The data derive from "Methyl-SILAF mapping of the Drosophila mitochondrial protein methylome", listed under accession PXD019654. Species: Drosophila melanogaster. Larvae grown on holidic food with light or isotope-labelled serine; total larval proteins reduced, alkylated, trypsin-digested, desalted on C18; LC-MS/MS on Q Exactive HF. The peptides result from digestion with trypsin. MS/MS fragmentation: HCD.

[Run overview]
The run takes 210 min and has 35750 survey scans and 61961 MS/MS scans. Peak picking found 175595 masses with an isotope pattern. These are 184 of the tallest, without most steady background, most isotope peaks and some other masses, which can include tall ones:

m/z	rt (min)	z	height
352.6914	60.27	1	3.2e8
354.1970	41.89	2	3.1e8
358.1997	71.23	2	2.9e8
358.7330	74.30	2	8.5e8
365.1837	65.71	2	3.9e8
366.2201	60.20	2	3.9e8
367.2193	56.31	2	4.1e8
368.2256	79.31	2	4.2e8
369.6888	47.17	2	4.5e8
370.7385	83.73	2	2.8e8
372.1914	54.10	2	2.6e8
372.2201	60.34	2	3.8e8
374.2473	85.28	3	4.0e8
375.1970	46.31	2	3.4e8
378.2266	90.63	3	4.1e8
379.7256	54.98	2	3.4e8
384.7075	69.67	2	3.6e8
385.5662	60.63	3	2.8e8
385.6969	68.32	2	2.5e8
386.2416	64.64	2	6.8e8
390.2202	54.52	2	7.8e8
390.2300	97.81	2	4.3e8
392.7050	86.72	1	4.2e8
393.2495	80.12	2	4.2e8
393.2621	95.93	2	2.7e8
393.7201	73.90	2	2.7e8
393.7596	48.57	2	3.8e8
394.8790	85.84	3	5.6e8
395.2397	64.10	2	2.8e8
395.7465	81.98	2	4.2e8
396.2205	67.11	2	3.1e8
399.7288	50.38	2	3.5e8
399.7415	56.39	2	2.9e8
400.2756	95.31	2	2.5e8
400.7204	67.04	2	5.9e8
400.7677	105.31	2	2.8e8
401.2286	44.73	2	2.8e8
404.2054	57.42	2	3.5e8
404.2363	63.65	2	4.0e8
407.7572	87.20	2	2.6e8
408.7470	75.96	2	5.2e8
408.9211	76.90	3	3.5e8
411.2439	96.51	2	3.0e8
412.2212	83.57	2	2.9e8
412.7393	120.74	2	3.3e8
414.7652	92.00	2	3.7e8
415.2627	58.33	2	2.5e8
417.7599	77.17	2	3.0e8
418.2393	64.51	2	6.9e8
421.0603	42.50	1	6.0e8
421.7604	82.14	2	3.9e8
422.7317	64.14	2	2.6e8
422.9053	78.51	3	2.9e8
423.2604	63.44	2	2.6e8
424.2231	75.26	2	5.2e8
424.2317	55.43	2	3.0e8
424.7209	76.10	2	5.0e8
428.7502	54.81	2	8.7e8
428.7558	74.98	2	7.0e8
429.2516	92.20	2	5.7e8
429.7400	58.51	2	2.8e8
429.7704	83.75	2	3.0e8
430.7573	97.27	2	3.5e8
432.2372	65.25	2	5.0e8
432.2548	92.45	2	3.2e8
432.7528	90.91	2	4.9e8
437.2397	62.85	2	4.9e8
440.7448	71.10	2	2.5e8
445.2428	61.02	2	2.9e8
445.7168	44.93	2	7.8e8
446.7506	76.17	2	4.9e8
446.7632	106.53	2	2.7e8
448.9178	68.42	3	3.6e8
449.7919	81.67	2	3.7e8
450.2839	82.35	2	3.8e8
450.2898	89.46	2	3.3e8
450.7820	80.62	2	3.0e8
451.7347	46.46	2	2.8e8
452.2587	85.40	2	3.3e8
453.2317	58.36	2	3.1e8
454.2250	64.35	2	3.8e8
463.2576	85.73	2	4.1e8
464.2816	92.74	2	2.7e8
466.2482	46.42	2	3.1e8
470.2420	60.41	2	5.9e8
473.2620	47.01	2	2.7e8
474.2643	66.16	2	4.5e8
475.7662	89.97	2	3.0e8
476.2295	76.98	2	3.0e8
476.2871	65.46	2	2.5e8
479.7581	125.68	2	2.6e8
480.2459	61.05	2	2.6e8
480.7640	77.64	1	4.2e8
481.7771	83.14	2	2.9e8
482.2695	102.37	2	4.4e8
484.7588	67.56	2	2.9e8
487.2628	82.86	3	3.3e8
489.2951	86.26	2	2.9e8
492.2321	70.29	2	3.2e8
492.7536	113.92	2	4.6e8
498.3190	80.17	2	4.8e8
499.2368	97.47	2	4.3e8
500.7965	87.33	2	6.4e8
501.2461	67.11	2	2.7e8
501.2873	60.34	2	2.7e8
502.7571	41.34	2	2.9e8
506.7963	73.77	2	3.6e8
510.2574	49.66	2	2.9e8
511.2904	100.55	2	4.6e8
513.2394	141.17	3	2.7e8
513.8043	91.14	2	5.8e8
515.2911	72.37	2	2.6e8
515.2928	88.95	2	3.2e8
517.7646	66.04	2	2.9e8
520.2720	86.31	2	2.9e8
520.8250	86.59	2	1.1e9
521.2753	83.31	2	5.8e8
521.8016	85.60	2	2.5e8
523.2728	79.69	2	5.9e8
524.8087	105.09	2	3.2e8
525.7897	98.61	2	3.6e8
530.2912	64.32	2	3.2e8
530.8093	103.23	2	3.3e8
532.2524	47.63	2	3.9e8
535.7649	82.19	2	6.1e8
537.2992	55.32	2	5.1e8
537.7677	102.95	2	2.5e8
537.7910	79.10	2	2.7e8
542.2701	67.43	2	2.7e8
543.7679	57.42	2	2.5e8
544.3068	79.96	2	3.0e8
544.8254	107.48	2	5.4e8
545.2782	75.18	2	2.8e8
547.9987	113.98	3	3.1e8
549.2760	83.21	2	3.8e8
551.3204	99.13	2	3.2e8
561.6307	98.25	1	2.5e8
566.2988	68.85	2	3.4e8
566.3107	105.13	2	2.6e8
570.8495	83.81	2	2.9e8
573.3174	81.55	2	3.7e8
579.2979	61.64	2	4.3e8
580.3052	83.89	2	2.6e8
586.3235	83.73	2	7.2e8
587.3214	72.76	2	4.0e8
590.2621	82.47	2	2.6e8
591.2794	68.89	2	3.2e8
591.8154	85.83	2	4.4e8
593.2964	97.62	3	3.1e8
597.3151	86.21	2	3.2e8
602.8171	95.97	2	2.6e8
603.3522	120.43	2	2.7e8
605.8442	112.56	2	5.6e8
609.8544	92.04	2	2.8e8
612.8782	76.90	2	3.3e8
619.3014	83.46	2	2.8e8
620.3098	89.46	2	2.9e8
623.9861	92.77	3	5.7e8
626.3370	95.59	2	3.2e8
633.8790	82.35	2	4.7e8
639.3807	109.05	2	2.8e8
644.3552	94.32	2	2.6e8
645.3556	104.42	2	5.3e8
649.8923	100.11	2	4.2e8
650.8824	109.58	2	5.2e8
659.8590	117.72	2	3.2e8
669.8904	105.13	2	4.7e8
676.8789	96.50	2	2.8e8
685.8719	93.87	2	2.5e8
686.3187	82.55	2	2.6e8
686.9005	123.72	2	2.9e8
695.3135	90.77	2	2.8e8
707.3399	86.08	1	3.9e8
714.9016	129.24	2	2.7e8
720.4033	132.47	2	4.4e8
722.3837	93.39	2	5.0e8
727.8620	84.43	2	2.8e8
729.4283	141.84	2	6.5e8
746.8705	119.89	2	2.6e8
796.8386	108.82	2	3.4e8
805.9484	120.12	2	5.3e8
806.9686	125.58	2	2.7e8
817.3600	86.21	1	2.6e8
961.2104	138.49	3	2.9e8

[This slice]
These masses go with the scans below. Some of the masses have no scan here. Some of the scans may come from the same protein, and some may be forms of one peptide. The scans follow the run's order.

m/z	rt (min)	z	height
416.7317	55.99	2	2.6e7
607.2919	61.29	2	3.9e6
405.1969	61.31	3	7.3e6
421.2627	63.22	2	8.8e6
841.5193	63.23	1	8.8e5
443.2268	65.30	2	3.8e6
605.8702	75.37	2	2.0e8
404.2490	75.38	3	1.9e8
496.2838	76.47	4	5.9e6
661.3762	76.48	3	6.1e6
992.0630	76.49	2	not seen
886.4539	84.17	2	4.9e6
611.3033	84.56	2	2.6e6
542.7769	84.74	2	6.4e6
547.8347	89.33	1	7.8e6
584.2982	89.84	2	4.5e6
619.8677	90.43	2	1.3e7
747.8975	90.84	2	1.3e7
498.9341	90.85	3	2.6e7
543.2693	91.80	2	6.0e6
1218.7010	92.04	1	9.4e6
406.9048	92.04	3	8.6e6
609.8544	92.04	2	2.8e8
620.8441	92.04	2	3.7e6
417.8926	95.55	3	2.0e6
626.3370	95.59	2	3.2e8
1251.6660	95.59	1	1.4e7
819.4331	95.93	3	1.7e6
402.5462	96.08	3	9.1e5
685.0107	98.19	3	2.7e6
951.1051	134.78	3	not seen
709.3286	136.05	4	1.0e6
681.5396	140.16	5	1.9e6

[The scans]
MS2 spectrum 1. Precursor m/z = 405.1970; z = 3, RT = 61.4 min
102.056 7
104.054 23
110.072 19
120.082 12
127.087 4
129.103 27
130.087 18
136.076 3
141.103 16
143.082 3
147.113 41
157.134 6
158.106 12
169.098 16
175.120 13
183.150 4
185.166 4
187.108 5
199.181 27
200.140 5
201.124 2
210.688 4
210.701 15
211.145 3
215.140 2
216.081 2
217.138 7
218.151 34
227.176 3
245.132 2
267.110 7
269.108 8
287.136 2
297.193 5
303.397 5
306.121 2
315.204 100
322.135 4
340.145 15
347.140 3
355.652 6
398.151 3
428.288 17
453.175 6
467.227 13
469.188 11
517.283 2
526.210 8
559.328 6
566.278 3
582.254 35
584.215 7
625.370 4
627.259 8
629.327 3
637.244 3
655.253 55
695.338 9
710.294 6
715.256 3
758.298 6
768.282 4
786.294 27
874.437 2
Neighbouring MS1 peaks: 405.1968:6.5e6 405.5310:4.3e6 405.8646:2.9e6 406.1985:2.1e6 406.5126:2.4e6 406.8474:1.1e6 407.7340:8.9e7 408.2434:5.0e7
Explained peaks:
y1+ +K: 147.113
y2+ +A: 218.151
y3+ +P: 315.204
y3++: 158.106
y4+ +L: 428.288
y5+ +M: 559.328
y8+ +EGE: 874.437
b3+ +AMH: 340.145
b4+ +E: 469.188
b5+ +G: 526.210
b6+ +E: 655.253
b7+ +M: 786.294
y1-H2O+: 129.103
y1-NH3+: 130.087
y2-H2O+: 200.140
y2-NH3+: 201.124
y3-H2O+: 297.193
b3-H2O+: 322.135
b6-H2O+: 637.244
b7-H2O+: 768.282
a6+: 627.259
a7+: 758.298
int PA-CO: 141.103
int PA: 169.098
int LP-CO: 183.150
int LP: 211.145
int ML-CO: 217.138
int ML: 245.132
int HE: 267.110
int MH: 269.108
int MHE: 398.151
int HEGE: 453.175
Imm-E: 102.056
Imm-M: 104.054
Imm-H: 110.072
Best candidate: AMHEGEMLPAK - confident, 99%
From: IP19903p (CG3884-RB, C6SV36)

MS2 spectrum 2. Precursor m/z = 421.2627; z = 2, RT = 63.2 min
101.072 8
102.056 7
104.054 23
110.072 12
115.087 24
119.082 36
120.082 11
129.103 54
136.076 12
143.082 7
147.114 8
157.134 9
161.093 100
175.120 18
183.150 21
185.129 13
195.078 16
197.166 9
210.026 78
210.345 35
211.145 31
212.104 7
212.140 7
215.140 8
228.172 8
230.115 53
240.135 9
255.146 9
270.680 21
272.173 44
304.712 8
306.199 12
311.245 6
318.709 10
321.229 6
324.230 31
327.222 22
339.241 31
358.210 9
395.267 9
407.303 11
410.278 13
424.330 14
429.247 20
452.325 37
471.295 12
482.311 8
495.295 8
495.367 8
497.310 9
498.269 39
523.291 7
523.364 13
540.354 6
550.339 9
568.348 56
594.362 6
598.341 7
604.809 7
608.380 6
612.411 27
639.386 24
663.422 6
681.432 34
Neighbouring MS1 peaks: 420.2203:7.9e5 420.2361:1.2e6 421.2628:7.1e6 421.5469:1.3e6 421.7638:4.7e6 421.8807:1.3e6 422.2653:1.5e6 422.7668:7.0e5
Explained peaks:
y2+ +AA: 161.093
y6+: 612.411
b2+ +TQ: 230.115
b3+ +K: 358.210
b5+ +PI: 568.348
b6+ +I: 681.432
y2-H2O+: 143.082
b2-H2O+: 212.104
b5-H2O+: 550.339
b6-H2O+: 663.422
a5+: 540.354
int PII: 324.230
int KPI: 339.241
int PIIA: 395.267
int KPII: 452.325
Imm-Q: 101.072
Best candidate: TQKPIIAA - fairly confident, 90%
From: Probable enoyl-CoA hydratase, mitochondrial (Echs1, Q7JR58)

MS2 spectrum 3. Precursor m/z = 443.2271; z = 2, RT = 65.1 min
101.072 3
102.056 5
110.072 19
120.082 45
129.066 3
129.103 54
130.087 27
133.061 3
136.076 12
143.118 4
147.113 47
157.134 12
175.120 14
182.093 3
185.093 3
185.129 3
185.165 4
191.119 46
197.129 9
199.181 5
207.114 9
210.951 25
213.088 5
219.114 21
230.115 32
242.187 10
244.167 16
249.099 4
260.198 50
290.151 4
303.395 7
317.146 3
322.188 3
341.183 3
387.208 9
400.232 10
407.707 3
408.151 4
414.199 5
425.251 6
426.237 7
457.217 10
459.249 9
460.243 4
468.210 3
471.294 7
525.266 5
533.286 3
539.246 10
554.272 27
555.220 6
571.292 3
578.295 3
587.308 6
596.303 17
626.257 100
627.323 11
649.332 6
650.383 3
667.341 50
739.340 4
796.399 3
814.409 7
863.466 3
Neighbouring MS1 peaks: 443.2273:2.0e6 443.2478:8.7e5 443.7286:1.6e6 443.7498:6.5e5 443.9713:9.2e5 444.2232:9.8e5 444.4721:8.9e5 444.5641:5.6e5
Explained peaks:
y1+ +K: 147.113
y2+ +I: 260.198
y5+ +GAD(na): 525.266
y6+ +A: 596.303
y7+ +A: 667.341
y8+ +F: 814.409
y8++: 407.707
b2+ +AF: 219.114
b3+ +A: 290.151
b7+: 626.257
b8+ +I: 739.340
y1-H2O+: 129.103
y1-NH3+: 130.087
y2-H2O+: 242.187
y6-H2O+: 578.295
y7-H2O+: 649.332
y8-H2O+: 796.399
a2+: 191.119
int AG-CO: 101.072
int AG: 129.066
Imm-F: 120.082
Best candidate: AFAAGADIK with a sodium ion in place of a proton (+21.982 Da); the site is not settled - fairly confident, 90%
From: Probable enoyl-CoA hydratase, mitochondrial (Echs1, Q7JR58)

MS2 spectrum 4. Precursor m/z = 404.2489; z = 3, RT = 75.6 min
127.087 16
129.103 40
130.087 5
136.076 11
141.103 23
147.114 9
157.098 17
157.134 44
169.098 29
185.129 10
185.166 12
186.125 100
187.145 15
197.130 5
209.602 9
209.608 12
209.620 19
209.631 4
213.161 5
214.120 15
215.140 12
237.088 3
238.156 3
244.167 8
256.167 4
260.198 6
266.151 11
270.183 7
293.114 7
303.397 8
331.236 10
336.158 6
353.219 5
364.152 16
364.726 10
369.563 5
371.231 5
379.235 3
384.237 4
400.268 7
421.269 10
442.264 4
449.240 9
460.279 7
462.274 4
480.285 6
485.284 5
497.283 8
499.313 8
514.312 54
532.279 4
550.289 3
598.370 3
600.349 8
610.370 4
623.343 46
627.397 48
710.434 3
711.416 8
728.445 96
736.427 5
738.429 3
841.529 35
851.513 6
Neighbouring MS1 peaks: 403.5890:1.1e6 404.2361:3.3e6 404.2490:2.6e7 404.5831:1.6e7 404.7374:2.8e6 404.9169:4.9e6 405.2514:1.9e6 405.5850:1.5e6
Explained peaks:
y1+ +K: 147.114
y2+ +P: 244.167
y3+ +R: 400.268
y4+ +N: 514.312
y5+ +L: 627.397
y6+ +T: 728.445
y6++: 364.726
y7+ +I: 841.529
y7++: 421.269
y9++ +GV: 499.313
b2+ +NV: 214.120
y1-H2O+: 129.103
y1-NH3+: 130.087
y4-NH3+: 497.283
y5-NH3+: 610.370
y6-H2O+: 710.434
y6-NH3+: 711.416
a2+: 186.125
int VG: 157.098
int VI-CO: 185.166
int IT-CO: 187.145
int IT-H2O: 197.130
int VI: 213.161
int IT: 215.140
int VGV: 256.167
int GVI: 270.183
int GVIT: 371.231
int LNR: 384.237
int TLNR: 485.284
Best candidate: NVGVITLNRPK - confident, 99%
From: Probable enoyl-CoA hydratase, mitochondrial (Echs1, Q7JR58)

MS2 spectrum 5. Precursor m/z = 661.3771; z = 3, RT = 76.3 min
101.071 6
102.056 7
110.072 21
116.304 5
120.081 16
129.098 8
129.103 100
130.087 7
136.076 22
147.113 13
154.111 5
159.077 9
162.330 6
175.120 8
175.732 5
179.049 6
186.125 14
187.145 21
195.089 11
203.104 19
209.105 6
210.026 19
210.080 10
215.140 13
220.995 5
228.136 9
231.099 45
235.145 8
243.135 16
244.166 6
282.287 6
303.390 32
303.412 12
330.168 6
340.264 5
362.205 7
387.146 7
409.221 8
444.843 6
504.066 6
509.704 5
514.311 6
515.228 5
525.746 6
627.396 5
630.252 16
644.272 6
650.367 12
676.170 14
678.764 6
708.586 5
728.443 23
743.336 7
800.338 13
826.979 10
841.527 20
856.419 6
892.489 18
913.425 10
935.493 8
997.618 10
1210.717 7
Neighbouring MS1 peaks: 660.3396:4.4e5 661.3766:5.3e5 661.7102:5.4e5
Relative to scan 4, this peptide measures about 771.38 Da heavier. Shared peaks include scan 4's y1+, y2+, y4+, y5+, y6+ and y7+.
Explained peaks:
y1+ +K: 147.113
y2+ +P: 244.166
y4+ +NR: 514.311
y5+ +L: 627.396
y6+ +T: 728.443
y7+ +I: 841.527
y9+ +GV: 997.618
y11+ +NV: 1210.717
y16++: 826.979
b2+ +TE: 231.099
b3+ +V: 330.168
y1-H2O+: 129.103
y1-NH3+: 130.087
a2+: 203.104
int VAG: 228.136
Imm-E: 102.056
Best candidate: TEVAGEGKNVGVITLNRPK - confident, 99%
From: Probable enoyl-CoA hydratase, mitochondrial (Echs1, Q7JR58)

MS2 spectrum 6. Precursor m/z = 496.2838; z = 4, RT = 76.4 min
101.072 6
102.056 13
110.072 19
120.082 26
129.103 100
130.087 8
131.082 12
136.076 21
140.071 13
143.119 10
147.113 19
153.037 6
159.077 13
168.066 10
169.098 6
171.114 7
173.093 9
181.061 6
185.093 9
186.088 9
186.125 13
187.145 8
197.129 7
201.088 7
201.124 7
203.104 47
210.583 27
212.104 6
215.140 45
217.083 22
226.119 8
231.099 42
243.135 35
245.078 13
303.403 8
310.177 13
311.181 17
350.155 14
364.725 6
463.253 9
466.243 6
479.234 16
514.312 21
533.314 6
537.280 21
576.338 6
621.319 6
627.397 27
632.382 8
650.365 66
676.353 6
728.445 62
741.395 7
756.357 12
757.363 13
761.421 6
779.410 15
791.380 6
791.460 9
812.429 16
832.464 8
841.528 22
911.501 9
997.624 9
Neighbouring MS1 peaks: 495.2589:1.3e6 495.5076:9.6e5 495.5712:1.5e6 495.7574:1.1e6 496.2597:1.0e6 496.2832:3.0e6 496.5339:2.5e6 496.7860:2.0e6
The same neutral mass as scan 5, at another charge and at about the same time. The peaks in common include scan 5's b2+, y1+, y4+, y5+, y6+, y7+ and y9+.
Explained peaks:
y1+ +K: 147.113
y4+ +NRP: 514.312
y5+ +L: 627.397
y6+ +T: 728.445
y6++: 364.725
y7+ +I: 841.528
y9+ +GV: 997.624
y15++: 791.460
b2+ +TE: 231.099
y1-H2O+: 129.103
y1-NH3+: 130.087
a2+: 203.104
Imm-E: 102.056
Best candidate: TEVAGEGKNVGVITLNRPK - fairly confident, 90%
From: Probable enoyl-CoA hydratase, mitochondrial (Echs1, Q7JR58)

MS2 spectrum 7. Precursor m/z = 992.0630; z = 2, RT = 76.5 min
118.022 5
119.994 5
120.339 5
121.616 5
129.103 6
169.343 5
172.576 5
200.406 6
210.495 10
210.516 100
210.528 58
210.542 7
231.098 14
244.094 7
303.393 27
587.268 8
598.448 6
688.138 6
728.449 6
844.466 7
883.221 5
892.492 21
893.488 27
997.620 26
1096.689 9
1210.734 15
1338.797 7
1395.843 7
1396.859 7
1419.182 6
Explained peaks:
y6+: 728.449
y9+ +GVI: 997.620
y10+ +V: 1096.689
y11+ +N: 1210.734
y13+ +GK: 1395.843
b2+ +TE: 231.098
b6+: 587.268
y1-H2O+: 129.103
int GEG: 244.094
Best candidate: TEVAGEGKNVGVITLNRPK with an M+1 precursor - fairly confident, 90%
From: Probable enoyl-CoA hydratase, mitochondrial (Echs1, Q7JR58)

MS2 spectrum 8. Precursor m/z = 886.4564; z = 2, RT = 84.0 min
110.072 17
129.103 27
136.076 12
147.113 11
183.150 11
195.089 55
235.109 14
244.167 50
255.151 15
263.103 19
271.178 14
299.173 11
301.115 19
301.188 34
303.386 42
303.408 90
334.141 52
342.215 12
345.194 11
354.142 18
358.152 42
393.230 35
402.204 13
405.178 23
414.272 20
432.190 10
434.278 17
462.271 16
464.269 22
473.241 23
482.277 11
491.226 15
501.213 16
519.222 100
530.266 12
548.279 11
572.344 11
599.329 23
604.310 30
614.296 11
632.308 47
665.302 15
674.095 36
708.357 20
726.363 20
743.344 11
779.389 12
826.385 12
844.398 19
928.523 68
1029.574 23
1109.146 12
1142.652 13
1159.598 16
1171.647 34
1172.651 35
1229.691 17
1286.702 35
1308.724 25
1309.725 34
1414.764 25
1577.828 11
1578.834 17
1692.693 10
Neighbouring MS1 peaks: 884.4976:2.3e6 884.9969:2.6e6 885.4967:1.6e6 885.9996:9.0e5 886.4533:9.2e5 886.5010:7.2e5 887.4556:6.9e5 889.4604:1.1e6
Explained peaks:
y5+: 548.279
y9+: 928.523
y10+ +T: 1029.574
y11+ +L: 1142.652
y12+ +S: 1229.691
y13+ +G: 1286.702
y14+ +Q: 1414.764
y15+ +Y: 1577.828
b2+ +GH: 195.089
b3+ +Y: 358.152
b7+: 743.344
b8+ +T: 844.398
y5-H2O+: 530.266
b8-H2O+: 826.385
b10-NH3++: 491.226
b12-NH3++: 604.310
b15-H2O++: 726.363
Imm-H: 110.072
Imm-Y: 136.076
y15+ isotope: 1578.834
Best candidate: GHYQGSLTPGLISASQR - fairly confident, 90%
From: IP19903p (CG3884-RB, C6SV36)

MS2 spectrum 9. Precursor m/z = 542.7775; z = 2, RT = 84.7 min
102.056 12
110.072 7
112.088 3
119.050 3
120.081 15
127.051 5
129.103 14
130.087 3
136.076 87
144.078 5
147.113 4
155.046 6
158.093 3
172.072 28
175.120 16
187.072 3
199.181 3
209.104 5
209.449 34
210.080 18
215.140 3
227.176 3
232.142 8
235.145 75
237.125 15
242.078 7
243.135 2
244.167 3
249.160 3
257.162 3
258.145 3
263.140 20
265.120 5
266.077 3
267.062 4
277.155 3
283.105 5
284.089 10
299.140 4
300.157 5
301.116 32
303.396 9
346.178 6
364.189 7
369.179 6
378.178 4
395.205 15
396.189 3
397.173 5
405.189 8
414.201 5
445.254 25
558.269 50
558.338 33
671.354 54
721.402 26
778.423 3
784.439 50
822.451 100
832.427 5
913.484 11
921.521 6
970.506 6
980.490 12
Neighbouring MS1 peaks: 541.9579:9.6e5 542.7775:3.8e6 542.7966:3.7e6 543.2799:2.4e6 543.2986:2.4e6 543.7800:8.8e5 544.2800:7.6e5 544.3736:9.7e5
Explained peaks:
y1+ +R: 175.120
y2+ +G: 232.142
y3+ +Y: 395.205
y4+ +Y: 558.269
y5+ +L: 671.354
y6+ +L: 784.439
y7+ +E: 913.484
y8+ +G: 970.506
b2+ +NG: 172.072
b3+ +E: 301.116
b4+ +L: 414.201
y1-NH3+: 158.093
y3-NH3+: 378.178
b2-NH3+: 155.046
b3-H2O+: 283.105
b3-NH3+: 284.089
b4-H2O+: 396.189
b4-NH3+: 397.173
a2+: 144.078
int GE: 187.072
int LL-CO: 199.181
int EL-CO: 215.140
int LL: 227.176
int EL: 243.135
int LY-CO: 249.160
int LY: 277.155
int GEL: 300.157
Imm-E: 102.056
Imm-R-NH3: 112.088
Imm-Y: 136.076
Best candidate: NGELLYYGR - confident, 99%
From: IP19903p (CG3884-RB, C6SV36)
Probable second peptide in the scan: YVTYLGNVR, 2+, precursor 542.80. Ions: b2+ 263.140, b3+ 364.189, y4+ 445.254, y5+ 558.338, y6+ 721.402, y7+ 822.451, y8+ 921.521

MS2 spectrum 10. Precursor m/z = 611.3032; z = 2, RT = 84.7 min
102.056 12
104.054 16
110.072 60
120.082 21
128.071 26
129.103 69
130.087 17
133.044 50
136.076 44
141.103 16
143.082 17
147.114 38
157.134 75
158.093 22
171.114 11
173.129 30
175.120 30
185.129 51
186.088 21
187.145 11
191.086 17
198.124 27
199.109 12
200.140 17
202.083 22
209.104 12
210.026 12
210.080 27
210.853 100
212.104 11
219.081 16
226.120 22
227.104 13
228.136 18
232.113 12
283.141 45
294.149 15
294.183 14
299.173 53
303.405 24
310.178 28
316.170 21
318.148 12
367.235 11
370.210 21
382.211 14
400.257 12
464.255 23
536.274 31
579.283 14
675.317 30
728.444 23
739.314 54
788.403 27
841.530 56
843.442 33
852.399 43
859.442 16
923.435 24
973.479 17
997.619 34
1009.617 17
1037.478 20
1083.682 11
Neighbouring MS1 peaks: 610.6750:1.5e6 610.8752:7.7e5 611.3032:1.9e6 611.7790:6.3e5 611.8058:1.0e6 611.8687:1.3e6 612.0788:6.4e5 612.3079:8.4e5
Explained peaks:
y1+ +K: 147.114
y2+ +M(ox): 294.149
y4+ +GL: 464.255
y5+ +N(deam): 579.283
y6+ +C(cam): 739.314
y7+ +L: 852.399
y8+ +A: 923.435
y9+ +N: 1037.478
b2+ +AL: 185.129
b3+ +N: 299.173
b4+ +A: 370.210
y1-H2O+: 129.103
y1-NH3+: 130.087
y4-CH4SO+: 400.257
y6-CH4SO+: 675.317
y7-CH4SO+: 788.403
y8-CH4SO+: 859.442
y9-CH4SO+: 973.479
a2+: 157.134
int GLM(ox): 318.148
Imm-M: 104.054
Imm-C(cam): 133.044
Best candidate: ALNALC(cam)N(deam)GLM(ox)K - confident, 99%
From: Probable enoyl-CoA hydratase, mitochondrial (Echs1, Q7JR58)

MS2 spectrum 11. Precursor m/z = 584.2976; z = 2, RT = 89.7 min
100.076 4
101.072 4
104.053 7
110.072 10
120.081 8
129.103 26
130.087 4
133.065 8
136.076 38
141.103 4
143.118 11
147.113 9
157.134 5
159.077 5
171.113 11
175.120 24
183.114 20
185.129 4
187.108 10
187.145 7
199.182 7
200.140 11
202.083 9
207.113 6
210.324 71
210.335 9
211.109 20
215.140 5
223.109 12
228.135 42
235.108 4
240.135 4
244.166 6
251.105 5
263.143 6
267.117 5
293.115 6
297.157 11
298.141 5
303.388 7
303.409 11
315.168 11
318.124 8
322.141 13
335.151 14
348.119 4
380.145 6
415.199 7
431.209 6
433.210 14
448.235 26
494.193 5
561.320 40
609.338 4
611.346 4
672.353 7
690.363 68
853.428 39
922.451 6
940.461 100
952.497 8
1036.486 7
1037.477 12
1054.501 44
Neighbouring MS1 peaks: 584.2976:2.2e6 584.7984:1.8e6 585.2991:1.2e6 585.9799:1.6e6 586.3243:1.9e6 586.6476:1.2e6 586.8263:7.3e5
Explained peaks:
y1+ +R: 175.120
y2+ +C(cam): 335.151
y3+ +L: 448.235
y4+ +I: 561.320
y5+ +E: 690.363
y6+ +Y: 853.428
y7+ +S: 940.461
y8+ +N: 1054.501
b2+ +IN: 228.135
b3+ +S: 315.168
y2-NH3+: 318.124
y3-NH3+: 431.209
y5-H2O+: 672.353
y7-H2O+: 922.451
y8-H2O+: 1036.486
y8-NH3+: 1037.477
b2-NH3+: 211.109
b3-H2O+: 297.157
b3-NH3+: 298.141
a2+: 200.140
int NS: 202.083
int SY-CO: 223.109
int SY: 251.105
int YE: 293.115
int SYE: 380.145
int NSYE: 494.193
Imm-Y: 136.076
Best candidate: INSYEILC(cam)R - confident, 99%
From: IP19903p (CG3884-RB, C6SV36)

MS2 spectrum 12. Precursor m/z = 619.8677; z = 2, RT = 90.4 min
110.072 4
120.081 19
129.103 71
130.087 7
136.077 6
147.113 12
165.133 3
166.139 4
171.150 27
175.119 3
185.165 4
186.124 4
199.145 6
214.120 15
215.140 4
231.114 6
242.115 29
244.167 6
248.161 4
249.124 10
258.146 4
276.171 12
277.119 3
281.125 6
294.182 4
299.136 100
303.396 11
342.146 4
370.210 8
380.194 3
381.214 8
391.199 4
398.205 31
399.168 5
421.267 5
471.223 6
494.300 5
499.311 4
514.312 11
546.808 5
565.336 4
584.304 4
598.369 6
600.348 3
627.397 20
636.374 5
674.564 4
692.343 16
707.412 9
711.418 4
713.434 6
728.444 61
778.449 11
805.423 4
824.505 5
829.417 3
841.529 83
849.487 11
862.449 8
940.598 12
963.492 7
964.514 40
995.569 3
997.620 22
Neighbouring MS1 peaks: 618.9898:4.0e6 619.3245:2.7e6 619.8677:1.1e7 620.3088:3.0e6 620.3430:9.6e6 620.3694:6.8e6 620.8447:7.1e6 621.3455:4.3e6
Relative to scan 4, this peptide measures about 28.00 Da heavier. The peaks in common include that scan's y1+, y2+, y4+, y5+, y6+, y7+, y7++ and y9++. Moved by the same mass: that scan's b2+ to 242.115.
Explained peaks:
y1+ +K: 147.113
y2+ +P: 244.167
y4+ +NR: 514.312
y5+ +L: 627.397
y6+ +T: 728.444
y7+ +I: 841.529
y7++: 421.267
y8+ +V: 940.598
y9+ +G: 997.620
y9++: 499.311
b2+ +(fo)-NV: 242.115
b3+ +G: 299.136
b4+ +V: 398.205
b9+: 995.569
y1-H2O+: 129.103
y1-NH3+: 130.087
y6-NH3+: 711.418
y7-NH3+: 824.505
b3-H2O+: 281.125
b4-H2O+: 380.194
b7-H2O+: 707.412
a2+: 214.120
a4+: 370.210
int IT: 215.140
Best candidate: (fo)-NVGVITLNRPK - leaning, 80%
From: Probable enoyl-CoA hydratase, mitochondrial (Echs1, Q7JR58), if the peptide is right

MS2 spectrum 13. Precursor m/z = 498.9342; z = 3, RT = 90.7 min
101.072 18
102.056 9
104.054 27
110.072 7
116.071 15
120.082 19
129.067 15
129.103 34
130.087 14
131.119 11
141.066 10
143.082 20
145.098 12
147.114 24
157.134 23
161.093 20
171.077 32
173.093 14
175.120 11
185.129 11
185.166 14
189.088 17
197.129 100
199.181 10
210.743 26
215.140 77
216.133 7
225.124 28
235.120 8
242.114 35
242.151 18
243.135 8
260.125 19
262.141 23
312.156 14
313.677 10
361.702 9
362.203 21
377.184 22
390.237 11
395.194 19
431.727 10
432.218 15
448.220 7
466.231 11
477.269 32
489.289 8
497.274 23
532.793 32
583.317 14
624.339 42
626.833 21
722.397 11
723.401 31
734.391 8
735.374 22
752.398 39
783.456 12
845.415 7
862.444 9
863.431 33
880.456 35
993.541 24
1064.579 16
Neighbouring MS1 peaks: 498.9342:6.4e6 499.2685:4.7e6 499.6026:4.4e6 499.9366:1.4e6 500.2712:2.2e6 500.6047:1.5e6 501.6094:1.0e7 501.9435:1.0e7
Explained peaks:
y1+ +K: 147.114
y2+ +D: 262.141
y3+ +K: 390.237
y4+ +S: 477.269
y5+ +F: 624.339
y6+ +Q: 752.398
y7+ +Q: 880.456
y8+ +L: 993.541
y8++: 497.274
y9+ +A: 1064.579
y9++: 532.793
y10++ +T: 583.317
y11++ +S: 626.833
b2+ +EL: 243.135
y1-H2O+: 129.103
y1-NH3+: 130.087
y6-H2O+: 734.391
y6-NH3+: 735.374
y7-H2O+: 862.444
y7-NH3+: 863.431
y7-H2O++: 431.727
y7-NH3++: 432.218
b2-H2O+: 225.124
b3-H2O+: 312.156
a1+: 102.056
a2+: 215.140
int TA-CO: 145.098
int AL-CO: 157.134
int ST-CO: 161.093
int ST-H2O: 171.077
int TA: 173.093
int AL: 185.129
int ST: 189.088
int SK: 216.133
int STA-H2O: 242.114
int LQ: 242.151
int STA: 260.125
Imm-Q: 101.072
Imm-F: 120.082
Best candidate: ELSTALQQFSKDK - confident, 99%
From: Probable enoyl-CoA hydratase, mitochondrial (Echs1, Q7JR58)

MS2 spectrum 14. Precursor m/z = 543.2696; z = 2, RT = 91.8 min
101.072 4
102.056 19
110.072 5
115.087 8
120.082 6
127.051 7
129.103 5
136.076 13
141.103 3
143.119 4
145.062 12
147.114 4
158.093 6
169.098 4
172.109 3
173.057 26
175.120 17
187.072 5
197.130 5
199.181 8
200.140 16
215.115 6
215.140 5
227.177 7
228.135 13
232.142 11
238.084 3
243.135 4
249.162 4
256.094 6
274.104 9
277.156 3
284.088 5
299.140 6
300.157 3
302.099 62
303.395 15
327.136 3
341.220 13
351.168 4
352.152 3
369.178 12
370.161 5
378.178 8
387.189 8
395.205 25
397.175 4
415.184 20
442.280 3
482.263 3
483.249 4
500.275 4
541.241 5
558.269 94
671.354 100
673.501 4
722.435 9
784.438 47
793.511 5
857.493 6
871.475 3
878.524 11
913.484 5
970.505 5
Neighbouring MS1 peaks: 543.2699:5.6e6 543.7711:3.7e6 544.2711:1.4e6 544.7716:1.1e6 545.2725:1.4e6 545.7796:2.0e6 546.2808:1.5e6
Against scan 9, the neutral mass is about 0.98 Da heavier. Shared peaks include scan 9's y1+, y2+, y3+, y4+, y5+, y6+, y7+ and y8+. Shifted by that mass: that scan's b2+ to 173.057, b3+ to 302.099, b4+ to 415.184.
Explained peaks:
y1+ +R: 175.120
y2+ +G: 232.142
y3+ +Y: 395.205
y4+ +Y: 558.269
y5+ +L: 671.354
y6+ +L: 784.438
y7+ +E: 913.484
y8+ +G: 970.505
b2+ +N(deam)G: 173.057
b3+ +E: 302.099
b4+ +L: 415.184
y1-NH3+: 158.093
y2-NH3+: 215.115
y3-NH3+: 378.178
y4-NH3+: 541.241
b3-H2O+: 284.088
b4-H2O+: 397.175
a2+: 145.062
a3+: 274.104
a4+: 387.189
int GE: 187.072
int LL-CO: 199.181
int EL-CO: 215.140
int LL: 227.177
int EL: 243.135
int LY-CO: 249.162
int LY: 277.156
int YY-CO: 299.140
int GEL: 300.157
int YY: 327.136
Imm-E: 102.056
Imm-Y: 136.076
Best candidate: N(deam)GELLYYGR - confident, 99%
From: IP19903p (CG3884-RB, C6SV36)

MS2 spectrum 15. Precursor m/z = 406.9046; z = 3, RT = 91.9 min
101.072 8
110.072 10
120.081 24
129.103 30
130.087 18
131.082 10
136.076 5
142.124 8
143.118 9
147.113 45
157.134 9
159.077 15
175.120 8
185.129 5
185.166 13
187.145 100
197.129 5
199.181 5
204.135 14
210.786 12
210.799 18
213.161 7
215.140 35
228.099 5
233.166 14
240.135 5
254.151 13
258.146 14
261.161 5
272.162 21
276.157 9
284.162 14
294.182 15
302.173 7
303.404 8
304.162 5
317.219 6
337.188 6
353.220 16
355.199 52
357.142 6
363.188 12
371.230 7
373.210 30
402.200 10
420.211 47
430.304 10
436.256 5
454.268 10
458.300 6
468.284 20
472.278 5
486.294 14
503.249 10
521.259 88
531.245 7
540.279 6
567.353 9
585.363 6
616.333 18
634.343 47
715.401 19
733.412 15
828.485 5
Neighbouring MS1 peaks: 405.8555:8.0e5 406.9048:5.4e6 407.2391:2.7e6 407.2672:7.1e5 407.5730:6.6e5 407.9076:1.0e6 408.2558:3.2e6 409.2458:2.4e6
Explained peaks:
y1+ +K: 147.113
y2+ +E: 276.157
y3+ +S: 363.188
y4+ +G: 420.211
y5+ +T: 521.259
y6+ +L: 634.343
y7+ +V: 733.412
b2+ +TI: 215.140
b3+ +S: 302.173
b4+ +A: 373.210
b5+ +I: 486.294
b6+ +V: 585.363
y1-H2O+: 129.103
y1-NH3+: 130.087
y2-H2O+: 258.146
y4-H2O+: 402.200
y5-H2O+: 503.249
y6-H2O+: 616.333
y7-H2O+: 715.401
y8-H2O+: 828.485
b2-H2O+: 197.129
b3-H2O+: 284.162
b4-H2O+: 355.199
b5-H2O+: 468.284
b6-H2O+: 567.353
a2+: 187.145
a5+: 458.300
int SA-CO: 131.082
int AI-CO: 157.134
int SA: 159.077
int AI: 185.129
int IV-CO: 185.166
int IV: 213.161
int ISA-H2O: 254.151
int ISA: 272.162
int SAIV: 371.230
Best candidate: TISAIVLTGSEK - confident, 99%
From: Probable enoyl-CoA hydratase, mitochondrial (Echs1, Q7JR58)

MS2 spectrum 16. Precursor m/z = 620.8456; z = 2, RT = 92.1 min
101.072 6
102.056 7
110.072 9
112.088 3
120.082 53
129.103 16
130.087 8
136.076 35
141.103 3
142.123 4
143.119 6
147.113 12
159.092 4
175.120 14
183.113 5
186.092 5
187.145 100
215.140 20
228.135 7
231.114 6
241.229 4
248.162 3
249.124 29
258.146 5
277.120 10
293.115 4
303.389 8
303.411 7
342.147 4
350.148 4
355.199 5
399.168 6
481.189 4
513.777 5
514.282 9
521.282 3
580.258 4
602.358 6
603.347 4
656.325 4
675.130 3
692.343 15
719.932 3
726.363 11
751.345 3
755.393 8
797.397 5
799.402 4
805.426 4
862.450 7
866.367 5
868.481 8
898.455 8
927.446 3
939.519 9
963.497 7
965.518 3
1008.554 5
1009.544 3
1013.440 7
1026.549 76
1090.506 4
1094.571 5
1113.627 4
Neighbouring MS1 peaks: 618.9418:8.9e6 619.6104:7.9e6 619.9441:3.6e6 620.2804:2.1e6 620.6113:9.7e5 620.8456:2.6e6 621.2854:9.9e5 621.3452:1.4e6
Compared with scan 15, this peptide measures about 21.98 Da heavier. Recurring here: that scan's b2+ and y1+. Shifted by that mass: scan 15's y6+ to 656.325, y7+ to 755.393.
Explained peaks:
y1+ +K: 147.113
y6+: 656.325
y7+ +V: 755.393
y8+ +I: 868.481
y9+ +A: 939.519
y10+ +S: 1026.549
y10++: 513.777
b2+ +TI: 215.140
b11+: 1094.571
y1-H2O+: 129.103
y1-NH3+: 130.087
b4-H2O+: 355.199
a2+: 187.145
Best candidate: TISAIVLTGSEK with a sodium ion in place of a proton (+21.982 Da); the site is not settled - fairly confident, 90%
From: Probable enoyl-CoA hydratase, mitochondrial (Echs1, Q7JR58)

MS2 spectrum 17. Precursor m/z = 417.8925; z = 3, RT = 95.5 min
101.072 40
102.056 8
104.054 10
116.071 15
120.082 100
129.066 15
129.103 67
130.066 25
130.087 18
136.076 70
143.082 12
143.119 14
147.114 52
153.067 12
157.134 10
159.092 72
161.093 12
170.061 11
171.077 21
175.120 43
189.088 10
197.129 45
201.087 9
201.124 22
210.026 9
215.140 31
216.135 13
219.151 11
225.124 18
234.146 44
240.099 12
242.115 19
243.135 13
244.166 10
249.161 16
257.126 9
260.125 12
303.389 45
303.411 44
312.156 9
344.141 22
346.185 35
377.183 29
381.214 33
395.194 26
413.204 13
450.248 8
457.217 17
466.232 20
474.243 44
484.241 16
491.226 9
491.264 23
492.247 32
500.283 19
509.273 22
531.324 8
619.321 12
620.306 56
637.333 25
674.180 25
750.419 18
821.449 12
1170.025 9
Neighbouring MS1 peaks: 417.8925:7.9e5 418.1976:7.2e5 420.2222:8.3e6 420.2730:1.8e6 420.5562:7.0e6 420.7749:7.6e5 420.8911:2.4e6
Against scan 13, the neutral mass is about 243.13 Da lighter. Shared peaks include scan 13's b2+ and y1+. Shifted by that mass: scan 13's y4+ to 234.146 (y2+ here), y5+ to 381.214 (y3+ here), y6+ to 509.273 (y4+ here), y7+ to 637.333 (y5+ here), y8+ to 750.419 (y6+ here).
Explained peaks:
y1+ +K: 147.114
y2+ +S: 234.146
y3+ +F: 381.214
y4+ +Q: 509.273
y5+ +Q: 637.333
y6+ +L: 750.419
y7+ +A: 821.449
b2+ +EL: 243.135
y1-H2O+: 129.103
y1-NH3+: 130.087
y2-H2O+: 216.135
y4-H2O+: 491.264
y4-NH3+: 492.247
y5-H2O+: 619.321
y5-NH3+: 620.306
b2-H2O+: 225.124
b3-H2O+: 312.156
b4-H2O+: 413.204
b5-H2O+: 484.241
a1+: 102.056
a2+: 215.140
int STA-H2O: 242.115
int STA: 260.125
int QQFS: 491.226
Imm-Q: 101.072
Imm-F: 120.082
Best candidate: ELSTALQQFSK - confident, 99%
From: Probable enoyl-CoA hydratase, mitochondrial (Echs1, Q7JR58)

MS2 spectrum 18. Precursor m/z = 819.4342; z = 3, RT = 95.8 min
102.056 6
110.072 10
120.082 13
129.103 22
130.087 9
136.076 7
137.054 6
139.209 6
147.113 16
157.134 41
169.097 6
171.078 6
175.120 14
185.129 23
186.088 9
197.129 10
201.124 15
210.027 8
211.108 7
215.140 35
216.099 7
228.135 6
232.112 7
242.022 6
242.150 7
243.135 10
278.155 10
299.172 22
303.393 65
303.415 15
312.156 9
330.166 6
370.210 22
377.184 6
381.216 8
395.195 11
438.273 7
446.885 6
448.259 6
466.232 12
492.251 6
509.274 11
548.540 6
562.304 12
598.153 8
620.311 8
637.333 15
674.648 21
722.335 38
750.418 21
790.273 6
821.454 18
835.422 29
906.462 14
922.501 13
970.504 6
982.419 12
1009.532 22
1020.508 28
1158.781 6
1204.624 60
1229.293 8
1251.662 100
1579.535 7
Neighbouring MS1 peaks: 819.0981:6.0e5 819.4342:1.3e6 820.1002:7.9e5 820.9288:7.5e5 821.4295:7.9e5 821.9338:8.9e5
Explained peaks:
y1+ +K: 147.113
y3+ +FS: 381.216
y4+ +Q: 509.274
y5+ +Q: 637.333
y6+ +L: 750.418
y7+ +A: 821.454
y8+ +T: 922.501
y9+ +S: 1009.532
y11+ +EL: 1251.662
y16++: 906.462
b2+ +AL: 185.129
b3+ +N: 299.172
b4+ +A: 370.210
y1-H2O+: 129.103
y1-NH3+: 130.087
y4-NH3+: 492.251
y5-NH3+: 620.311
a2+: 157.134
int ELS-H2O: 312.156
int ELS: 330.166
Imm-E: 102.056
Imm-F: 120.082
Best candidate: ALNALC(cam)N(deam)GLM(ox)KELSTALQQFSK with an M+2 precursor - tentative, 45%; or ALNALC(cam)NGLM(ox)KELSTALQQFSK with an M+3 precursor - tentative, 45%
From: Probable enoyl-CoA hydratase, mitochondrial (Echs1, Q7JR58)

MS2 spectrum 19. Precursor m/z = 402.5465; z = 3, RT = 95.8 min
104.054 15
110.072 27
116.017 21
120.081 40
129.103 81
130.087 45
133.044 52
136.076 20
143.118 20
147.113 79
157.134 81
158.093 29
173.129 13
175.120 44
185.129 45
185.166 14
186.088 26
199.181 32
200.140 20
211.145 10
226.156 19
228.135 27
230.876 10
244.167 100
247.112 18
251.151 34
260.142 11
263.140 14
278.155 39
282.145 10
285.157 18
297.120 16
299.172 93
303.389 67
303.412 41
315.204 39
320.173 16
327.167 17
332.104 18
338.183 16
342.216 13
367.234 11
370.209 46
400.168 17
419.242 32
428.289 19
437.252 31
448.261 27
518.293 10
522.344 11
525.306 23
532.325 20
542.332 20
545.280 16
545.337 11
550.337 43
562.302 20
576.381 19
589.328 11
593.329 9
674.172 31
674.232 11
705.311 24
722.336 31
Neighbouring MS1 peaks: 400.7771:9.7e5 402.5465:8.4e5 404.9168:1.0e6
Explained peaks:
y1+ +K: 147.113
y2+ +M: 278.155
y4+ +GL: 448.261
y5+ +N: 562.302
y6+ +C(cam): 722.336
b2+ +AL: 185.129
b3+ +N: 299.172
b4+ +A: 370.209
y1-H2O+: 129.103
y1-NH3+: 130.087
y2-H2O+: 260.142
y5-NH3+: 545.280
y6-NH3+: 705.311
b3-NH3+: 282.145
a2+: 157.134
a4+: 342.216
int NGL: 285.157
int C(cam)NG: 332.104
Imm-M: 104.054
Imm-C(cam): 133.044
Best candidate: ALNALC(cam)NGLMK with an M+1 precursor - confident, 99%
From: Probable enoyl-CoA hydratase, mitochondrial (Echs1, Q7JR58)

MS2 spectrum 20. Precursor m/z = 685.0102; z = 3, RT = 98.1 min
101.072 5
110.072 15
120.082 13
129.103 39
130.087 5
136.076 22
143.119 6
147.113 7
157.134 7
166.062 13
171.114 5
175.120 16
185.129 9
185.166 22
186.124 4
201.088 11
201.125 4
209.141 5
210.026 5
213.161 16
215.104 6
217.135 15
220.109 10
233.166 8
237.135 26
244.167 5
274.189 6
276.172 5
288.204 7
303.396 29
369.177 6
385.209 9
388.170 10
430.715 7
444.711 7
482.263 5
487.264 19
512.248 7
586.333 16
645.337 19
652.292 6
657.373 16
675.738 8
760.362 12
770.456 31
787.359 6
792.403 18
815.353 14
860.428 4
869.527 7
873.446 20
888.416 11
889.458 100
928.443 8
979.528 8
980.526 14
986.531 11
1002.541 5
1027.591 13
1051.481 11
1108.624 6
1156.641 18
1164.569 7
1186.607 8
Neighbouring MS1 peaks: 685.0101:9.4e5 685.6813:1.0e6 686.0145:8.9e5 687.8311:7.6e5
Explained peaks:
y1+ +R: 175.120
y2+ +V: 274.189
y6+: 645.337
y7+ +F: 792.403
y8+ +P: 889.458
y9+ +I: 1002.541
y15++: 860.428
b2+ +VH: 237.135
b7++: 388.170
b8+ +L: 888.416
b8++: 444.711
b9+ +Y: 1051.481
b10+ +I: 1164.569
a2+: 209.141
int PSHGC(cam)L: 652.292
Imm-Q: 101.072
Imm-H: 110.072
Imm-F: 120.082
Imm-Y: 136.076
Best candidate: VHPSHGC(cam)LYIPFGGQEVR - confident, 99%
From: IP19903p (CG3884-RB, C6SV36)
Probable second peptide in the scan: IAAEILNNEDLR, 2+, precursor 685.87. Ions: b2+ 185.129, y2+ 288.204, b4+ 385.209, y6+ 760.362, y7+ 873.446, y8+ 986.531, y10+ 1186.607

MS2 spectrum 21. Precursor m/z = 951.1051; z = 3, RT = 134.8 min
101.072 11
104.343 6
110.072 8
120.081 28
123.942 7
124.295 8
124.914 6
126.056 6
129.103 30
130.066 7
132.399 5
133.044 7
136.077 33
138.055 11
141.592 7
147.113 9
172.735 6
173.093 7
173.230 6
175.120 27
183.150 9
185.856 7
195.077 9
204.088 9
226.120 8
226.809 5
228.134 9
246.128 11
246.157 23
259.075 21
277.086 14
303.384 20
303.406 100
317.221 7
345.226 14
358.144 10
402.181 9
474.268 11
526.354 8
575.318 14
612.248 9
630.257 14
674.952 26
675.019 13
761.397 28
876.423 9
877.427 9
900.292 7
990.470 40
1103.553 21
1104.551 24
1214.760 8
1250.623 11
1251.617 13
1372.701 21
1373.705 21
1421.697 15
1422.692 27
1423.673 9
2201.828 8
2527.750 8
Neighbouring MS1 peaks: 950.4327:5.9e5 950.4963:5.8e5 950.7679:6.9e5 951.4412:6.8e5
Explained peaks:
y1+ +R: 175.120
y2+ +A: 246.157
y3+ +V: 345.226
y4+ +E: 474.268
y5+ +T: 575.318
y6+ +W: 761.397
y7+ +D: 876.423
y8+ +N: 990.470
y9+ +L: 1103.553
y10+ +F: 1250.623
y12+ +GN: 1421.697
b2+ +EM(ox): 277.086
b2-H2O+: 259.075
b3-H2O+: 358.144
b6-H2O+: 630.257
int QC(cam)I: 402.181
Imm-Q: 101.072
Imm-F: 120.081
Imm-C(cam): 133.044
Imm-Y: 136.077
y7+ isotope: 877.427
y9+ isotope: 1104.551
y10+ isotope: 1251.617
y12+ isotope: 1422.692
Best candidate: EM(ox)VGNTYSQC(cam)IQGNFLNDWTEVAR with an M+3 precursor - fairly confident, 95%
From: Probable enoyl-CoA hydratase, mitochondrial (Echs1, Q7JR58)

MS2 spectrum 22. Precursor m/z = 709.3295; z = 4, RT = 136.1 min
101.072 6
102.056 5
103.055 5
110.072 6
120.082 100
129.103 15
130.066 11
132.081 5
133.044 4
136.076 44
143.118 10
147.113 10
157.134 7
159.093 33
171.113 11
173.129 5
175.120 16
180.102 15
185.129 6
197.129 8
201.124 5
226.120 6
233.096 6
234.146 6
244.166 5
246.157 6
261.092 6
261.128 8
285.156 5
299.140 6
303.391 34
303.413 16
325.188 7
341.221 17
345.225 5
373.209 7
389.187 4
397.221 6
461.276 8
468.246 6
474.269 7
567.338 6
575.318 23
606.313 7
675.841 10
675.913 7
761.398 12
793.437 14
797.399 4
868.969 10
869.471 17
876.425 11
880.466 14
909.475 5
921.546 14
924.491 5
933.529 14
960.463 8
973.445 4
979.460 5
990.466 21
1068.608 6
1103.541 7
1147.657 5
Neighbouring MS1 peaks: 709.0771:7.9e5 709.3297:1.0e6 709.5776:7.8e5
Explained peaks:
y1+ +R: 175.120
y2+ +A: 246.157
y3+ +V: 345.225
y4+ +E: 474.269
y5+ +T: 575.318
y6+ +W: 761.398
y7+ +D: 876.425
y8+ +N: 990.466
b2+ +EM: 261.092
y8-NH3+: 973.445
a1+: 102.056
a2+: 233.096
int VA-CO: 143.118
int VA: 171.113
Imm-Q: 101.072
Imm-F: 120.082
Imm-C(cam): 133.044
Imm-Y: 136.076
Imm-W: 159.093
Best candidate: EMVGNTYSQC(cam)IQGNFLNDWTEVAR with an M+2 precursor - fairly confident, 85%
From: Probable enoyl-CoA hydratase, mitochondrial (Echs1, Q7JR58)

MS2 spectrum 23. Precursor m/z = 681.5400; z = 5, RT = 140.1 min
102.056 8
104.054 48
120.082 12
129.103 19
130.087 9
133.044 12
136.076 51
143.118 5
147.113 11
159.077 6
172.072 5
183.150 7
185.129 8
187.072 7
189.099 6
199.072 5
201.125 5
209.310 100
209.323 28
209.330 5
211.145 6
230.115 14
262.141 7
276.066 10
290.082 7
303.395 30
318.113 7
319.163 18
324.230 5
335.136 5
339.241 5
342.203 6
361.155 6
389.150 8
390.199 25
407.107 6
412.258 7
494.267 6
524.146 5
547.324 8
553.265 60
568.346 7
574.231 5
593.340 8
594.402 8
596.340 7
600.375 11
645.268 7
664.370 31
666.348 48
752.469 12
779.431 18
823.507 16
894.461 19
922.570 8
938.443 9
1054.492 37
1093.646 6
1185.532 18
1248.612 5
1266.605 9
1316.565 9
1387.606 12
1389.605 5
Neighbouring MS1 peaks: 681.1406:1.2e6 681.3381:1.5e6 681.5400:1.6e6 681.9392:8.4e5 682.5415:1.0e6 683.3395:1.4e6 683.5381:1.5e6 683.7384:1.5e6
Explained peaks:
y1+ +K: 147.113
y2+ +D: 262.141
y3+ +G: 319.163
y4+ +A: 390.199
y5+ +Y: 553.265
y6+ +I: 666.348
y7+ +I: 779.431
y8+ +D: 894.461
y9+ +C(cam): 1054.492
y10+ +M: 1185.532
y11+ +M: 1316.565
y12+ +A: 1387.606
b2+ +TQ: 230.115
b5+ +KPI: 568.346
b7+ +IA: 752.469
b8+ +A: 823.507
b8++: 412.258
b9+ +V: 922.570
b11+ +NG: 1093.646
b11++: 547.324
b13++ +YA: 664.370
y1-H2O+: 129.103
y1-NH3+: 130.087
int NG: 172.072
int PI-CO: 183.150
int IA: 185.129
int PI: 211.145
int C(cam)D: 276.066
int C(cam)E: 290.082
int PII: 324.230
int NGY: 335.136
int KPI: 339.241
int DII: 342.203
int C(cam)DI: 389.150
int MC(cam)D: 407.107
Imm-E: 102.056
Imm-M: 104.054
Imm-C(cam): 133.044
Imm-Y: 136.076
Best candidate: TQKPIIAAVNGYALGGGC(cam)ELAMMC(cam)DIIYAGDK with an M+3 precursor - confident, 99%
From: Probable enoyl-CoA hydratase, mitochondrial (Echs1, Q7JR58)

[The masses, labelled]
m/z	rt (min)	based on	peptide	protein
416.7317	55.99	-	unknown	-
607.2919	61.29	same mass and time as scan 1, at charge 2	AMHEGEMLPAK	IP19903p (C6SV36)
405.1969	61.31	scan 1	AMHEGEMLPAK	IP19903p (C6SV36)
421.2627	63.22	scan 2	TQKPIIAA	Echs1
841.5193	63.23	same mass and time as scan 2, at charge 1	TQKPIIAA	Echs1
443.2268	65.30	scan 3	AFAAGADIK with a sodium ion in place of a proton (+21.982 Da); the site is not settled	Echs1
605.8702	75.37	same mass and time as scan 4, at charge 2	NVGVITLNRPK	Echs1
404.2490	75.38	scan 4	NVGVITLNRPK	Echs1
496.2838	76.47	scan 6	TEVAGEGKNVGVITLNRPK	Echs1
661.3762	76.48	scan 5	TEVAGEGKNVGVITLNRPK	Echs1
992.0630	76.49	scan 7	TEVAGEGKNVGVITLNRPK with an M+1 precursor	Echs1
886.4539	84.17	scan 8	GHYQGSLTPGLISASQR	IP19903p (C6SV36)
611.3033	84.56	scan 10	ALNALC(cam)N(deam)GLM(ox)K	Echs1
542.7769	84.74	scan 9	NGELLYYGR	IP19903p (C6SV36)
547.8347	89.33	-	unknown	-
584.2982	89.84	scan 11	INSYEILC(cam)R	IP19903p (C6SV36)
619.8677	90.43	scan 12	(fo)-NVGVITLNRPK (uncertain)	Echs1, if the peptide is right
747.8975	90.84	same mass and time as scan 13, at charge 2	ELSTALQQFSKDK	Echs1
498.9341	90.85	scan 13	ELSTALQQFSKDK	Echs1
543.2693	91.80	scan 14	N(deam)GELLYYGR	IP19903p (C6SV36)
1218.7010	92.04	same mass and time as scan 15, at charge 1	TISAIVLTGSEK	Echs1
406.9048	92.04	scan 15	TISAIVLTGSEK	Echs1
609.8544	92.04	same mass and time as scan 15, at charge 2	TISAIVLTGSEK	Echs1
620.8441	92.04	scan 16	TISAIVLTGSEK and a sodium ion in place of a proton (+21.982 Da), position not fixed by the fragments	Echs1
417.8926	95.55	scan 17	ELSTALQQFSK	Echs1
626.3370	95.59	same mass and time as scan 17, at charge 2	ELSTALQQFSK	Echs1
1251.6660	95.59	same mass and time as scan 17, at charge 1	ELSTALQQFSK	Echs1
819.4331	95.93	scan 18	ALNALC(cam)N(deam)GLM(ox)KELSTALQQFSK with an M+2 precursor (uncertain)	Echs1
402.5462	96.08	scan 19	ALNALC(cam)NGLMK with an M+1 precursor	Echs1
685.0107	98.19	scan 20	VHPSHGC(cam)LYIPFGGQEVR	IP19903p (C6SV36)
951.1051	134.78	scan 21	EM(ox)VGNTYSQC(cam)IQGNFLNDWTEVAR with an M+3 precursor	Echs1
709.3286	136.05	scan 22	EMVGNTYSQC(cam)IQGNFLNDWTEVAR with an M+2 precursor	Echs1
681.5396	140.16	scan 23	TQKPIIAAVNGYALGGGC(cam)ELAMMC(cam)DIIYAGDK with an M+3 precursor	Echs1

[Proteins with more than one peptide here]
- Scans 1, 8, 9, 11, 14 and 20: 5 peptides of IP19903p (CG3884-RB, C6SV36). These scans cover residues 128-145, 189-199, 250-275 and 288-296 of its 297 residues.
- Scans 2, 3, 4, 5, 6, 7, 10, 13, 15, 16, 17, 18, 19, 21, 22 and 23: 11 peptides of Probable enoyl-CoA hydratase, mitochondrial (Echs1, Q7JR58). These scans cover residues 43-162 of its 295 residues. Scan 12 may belong here too.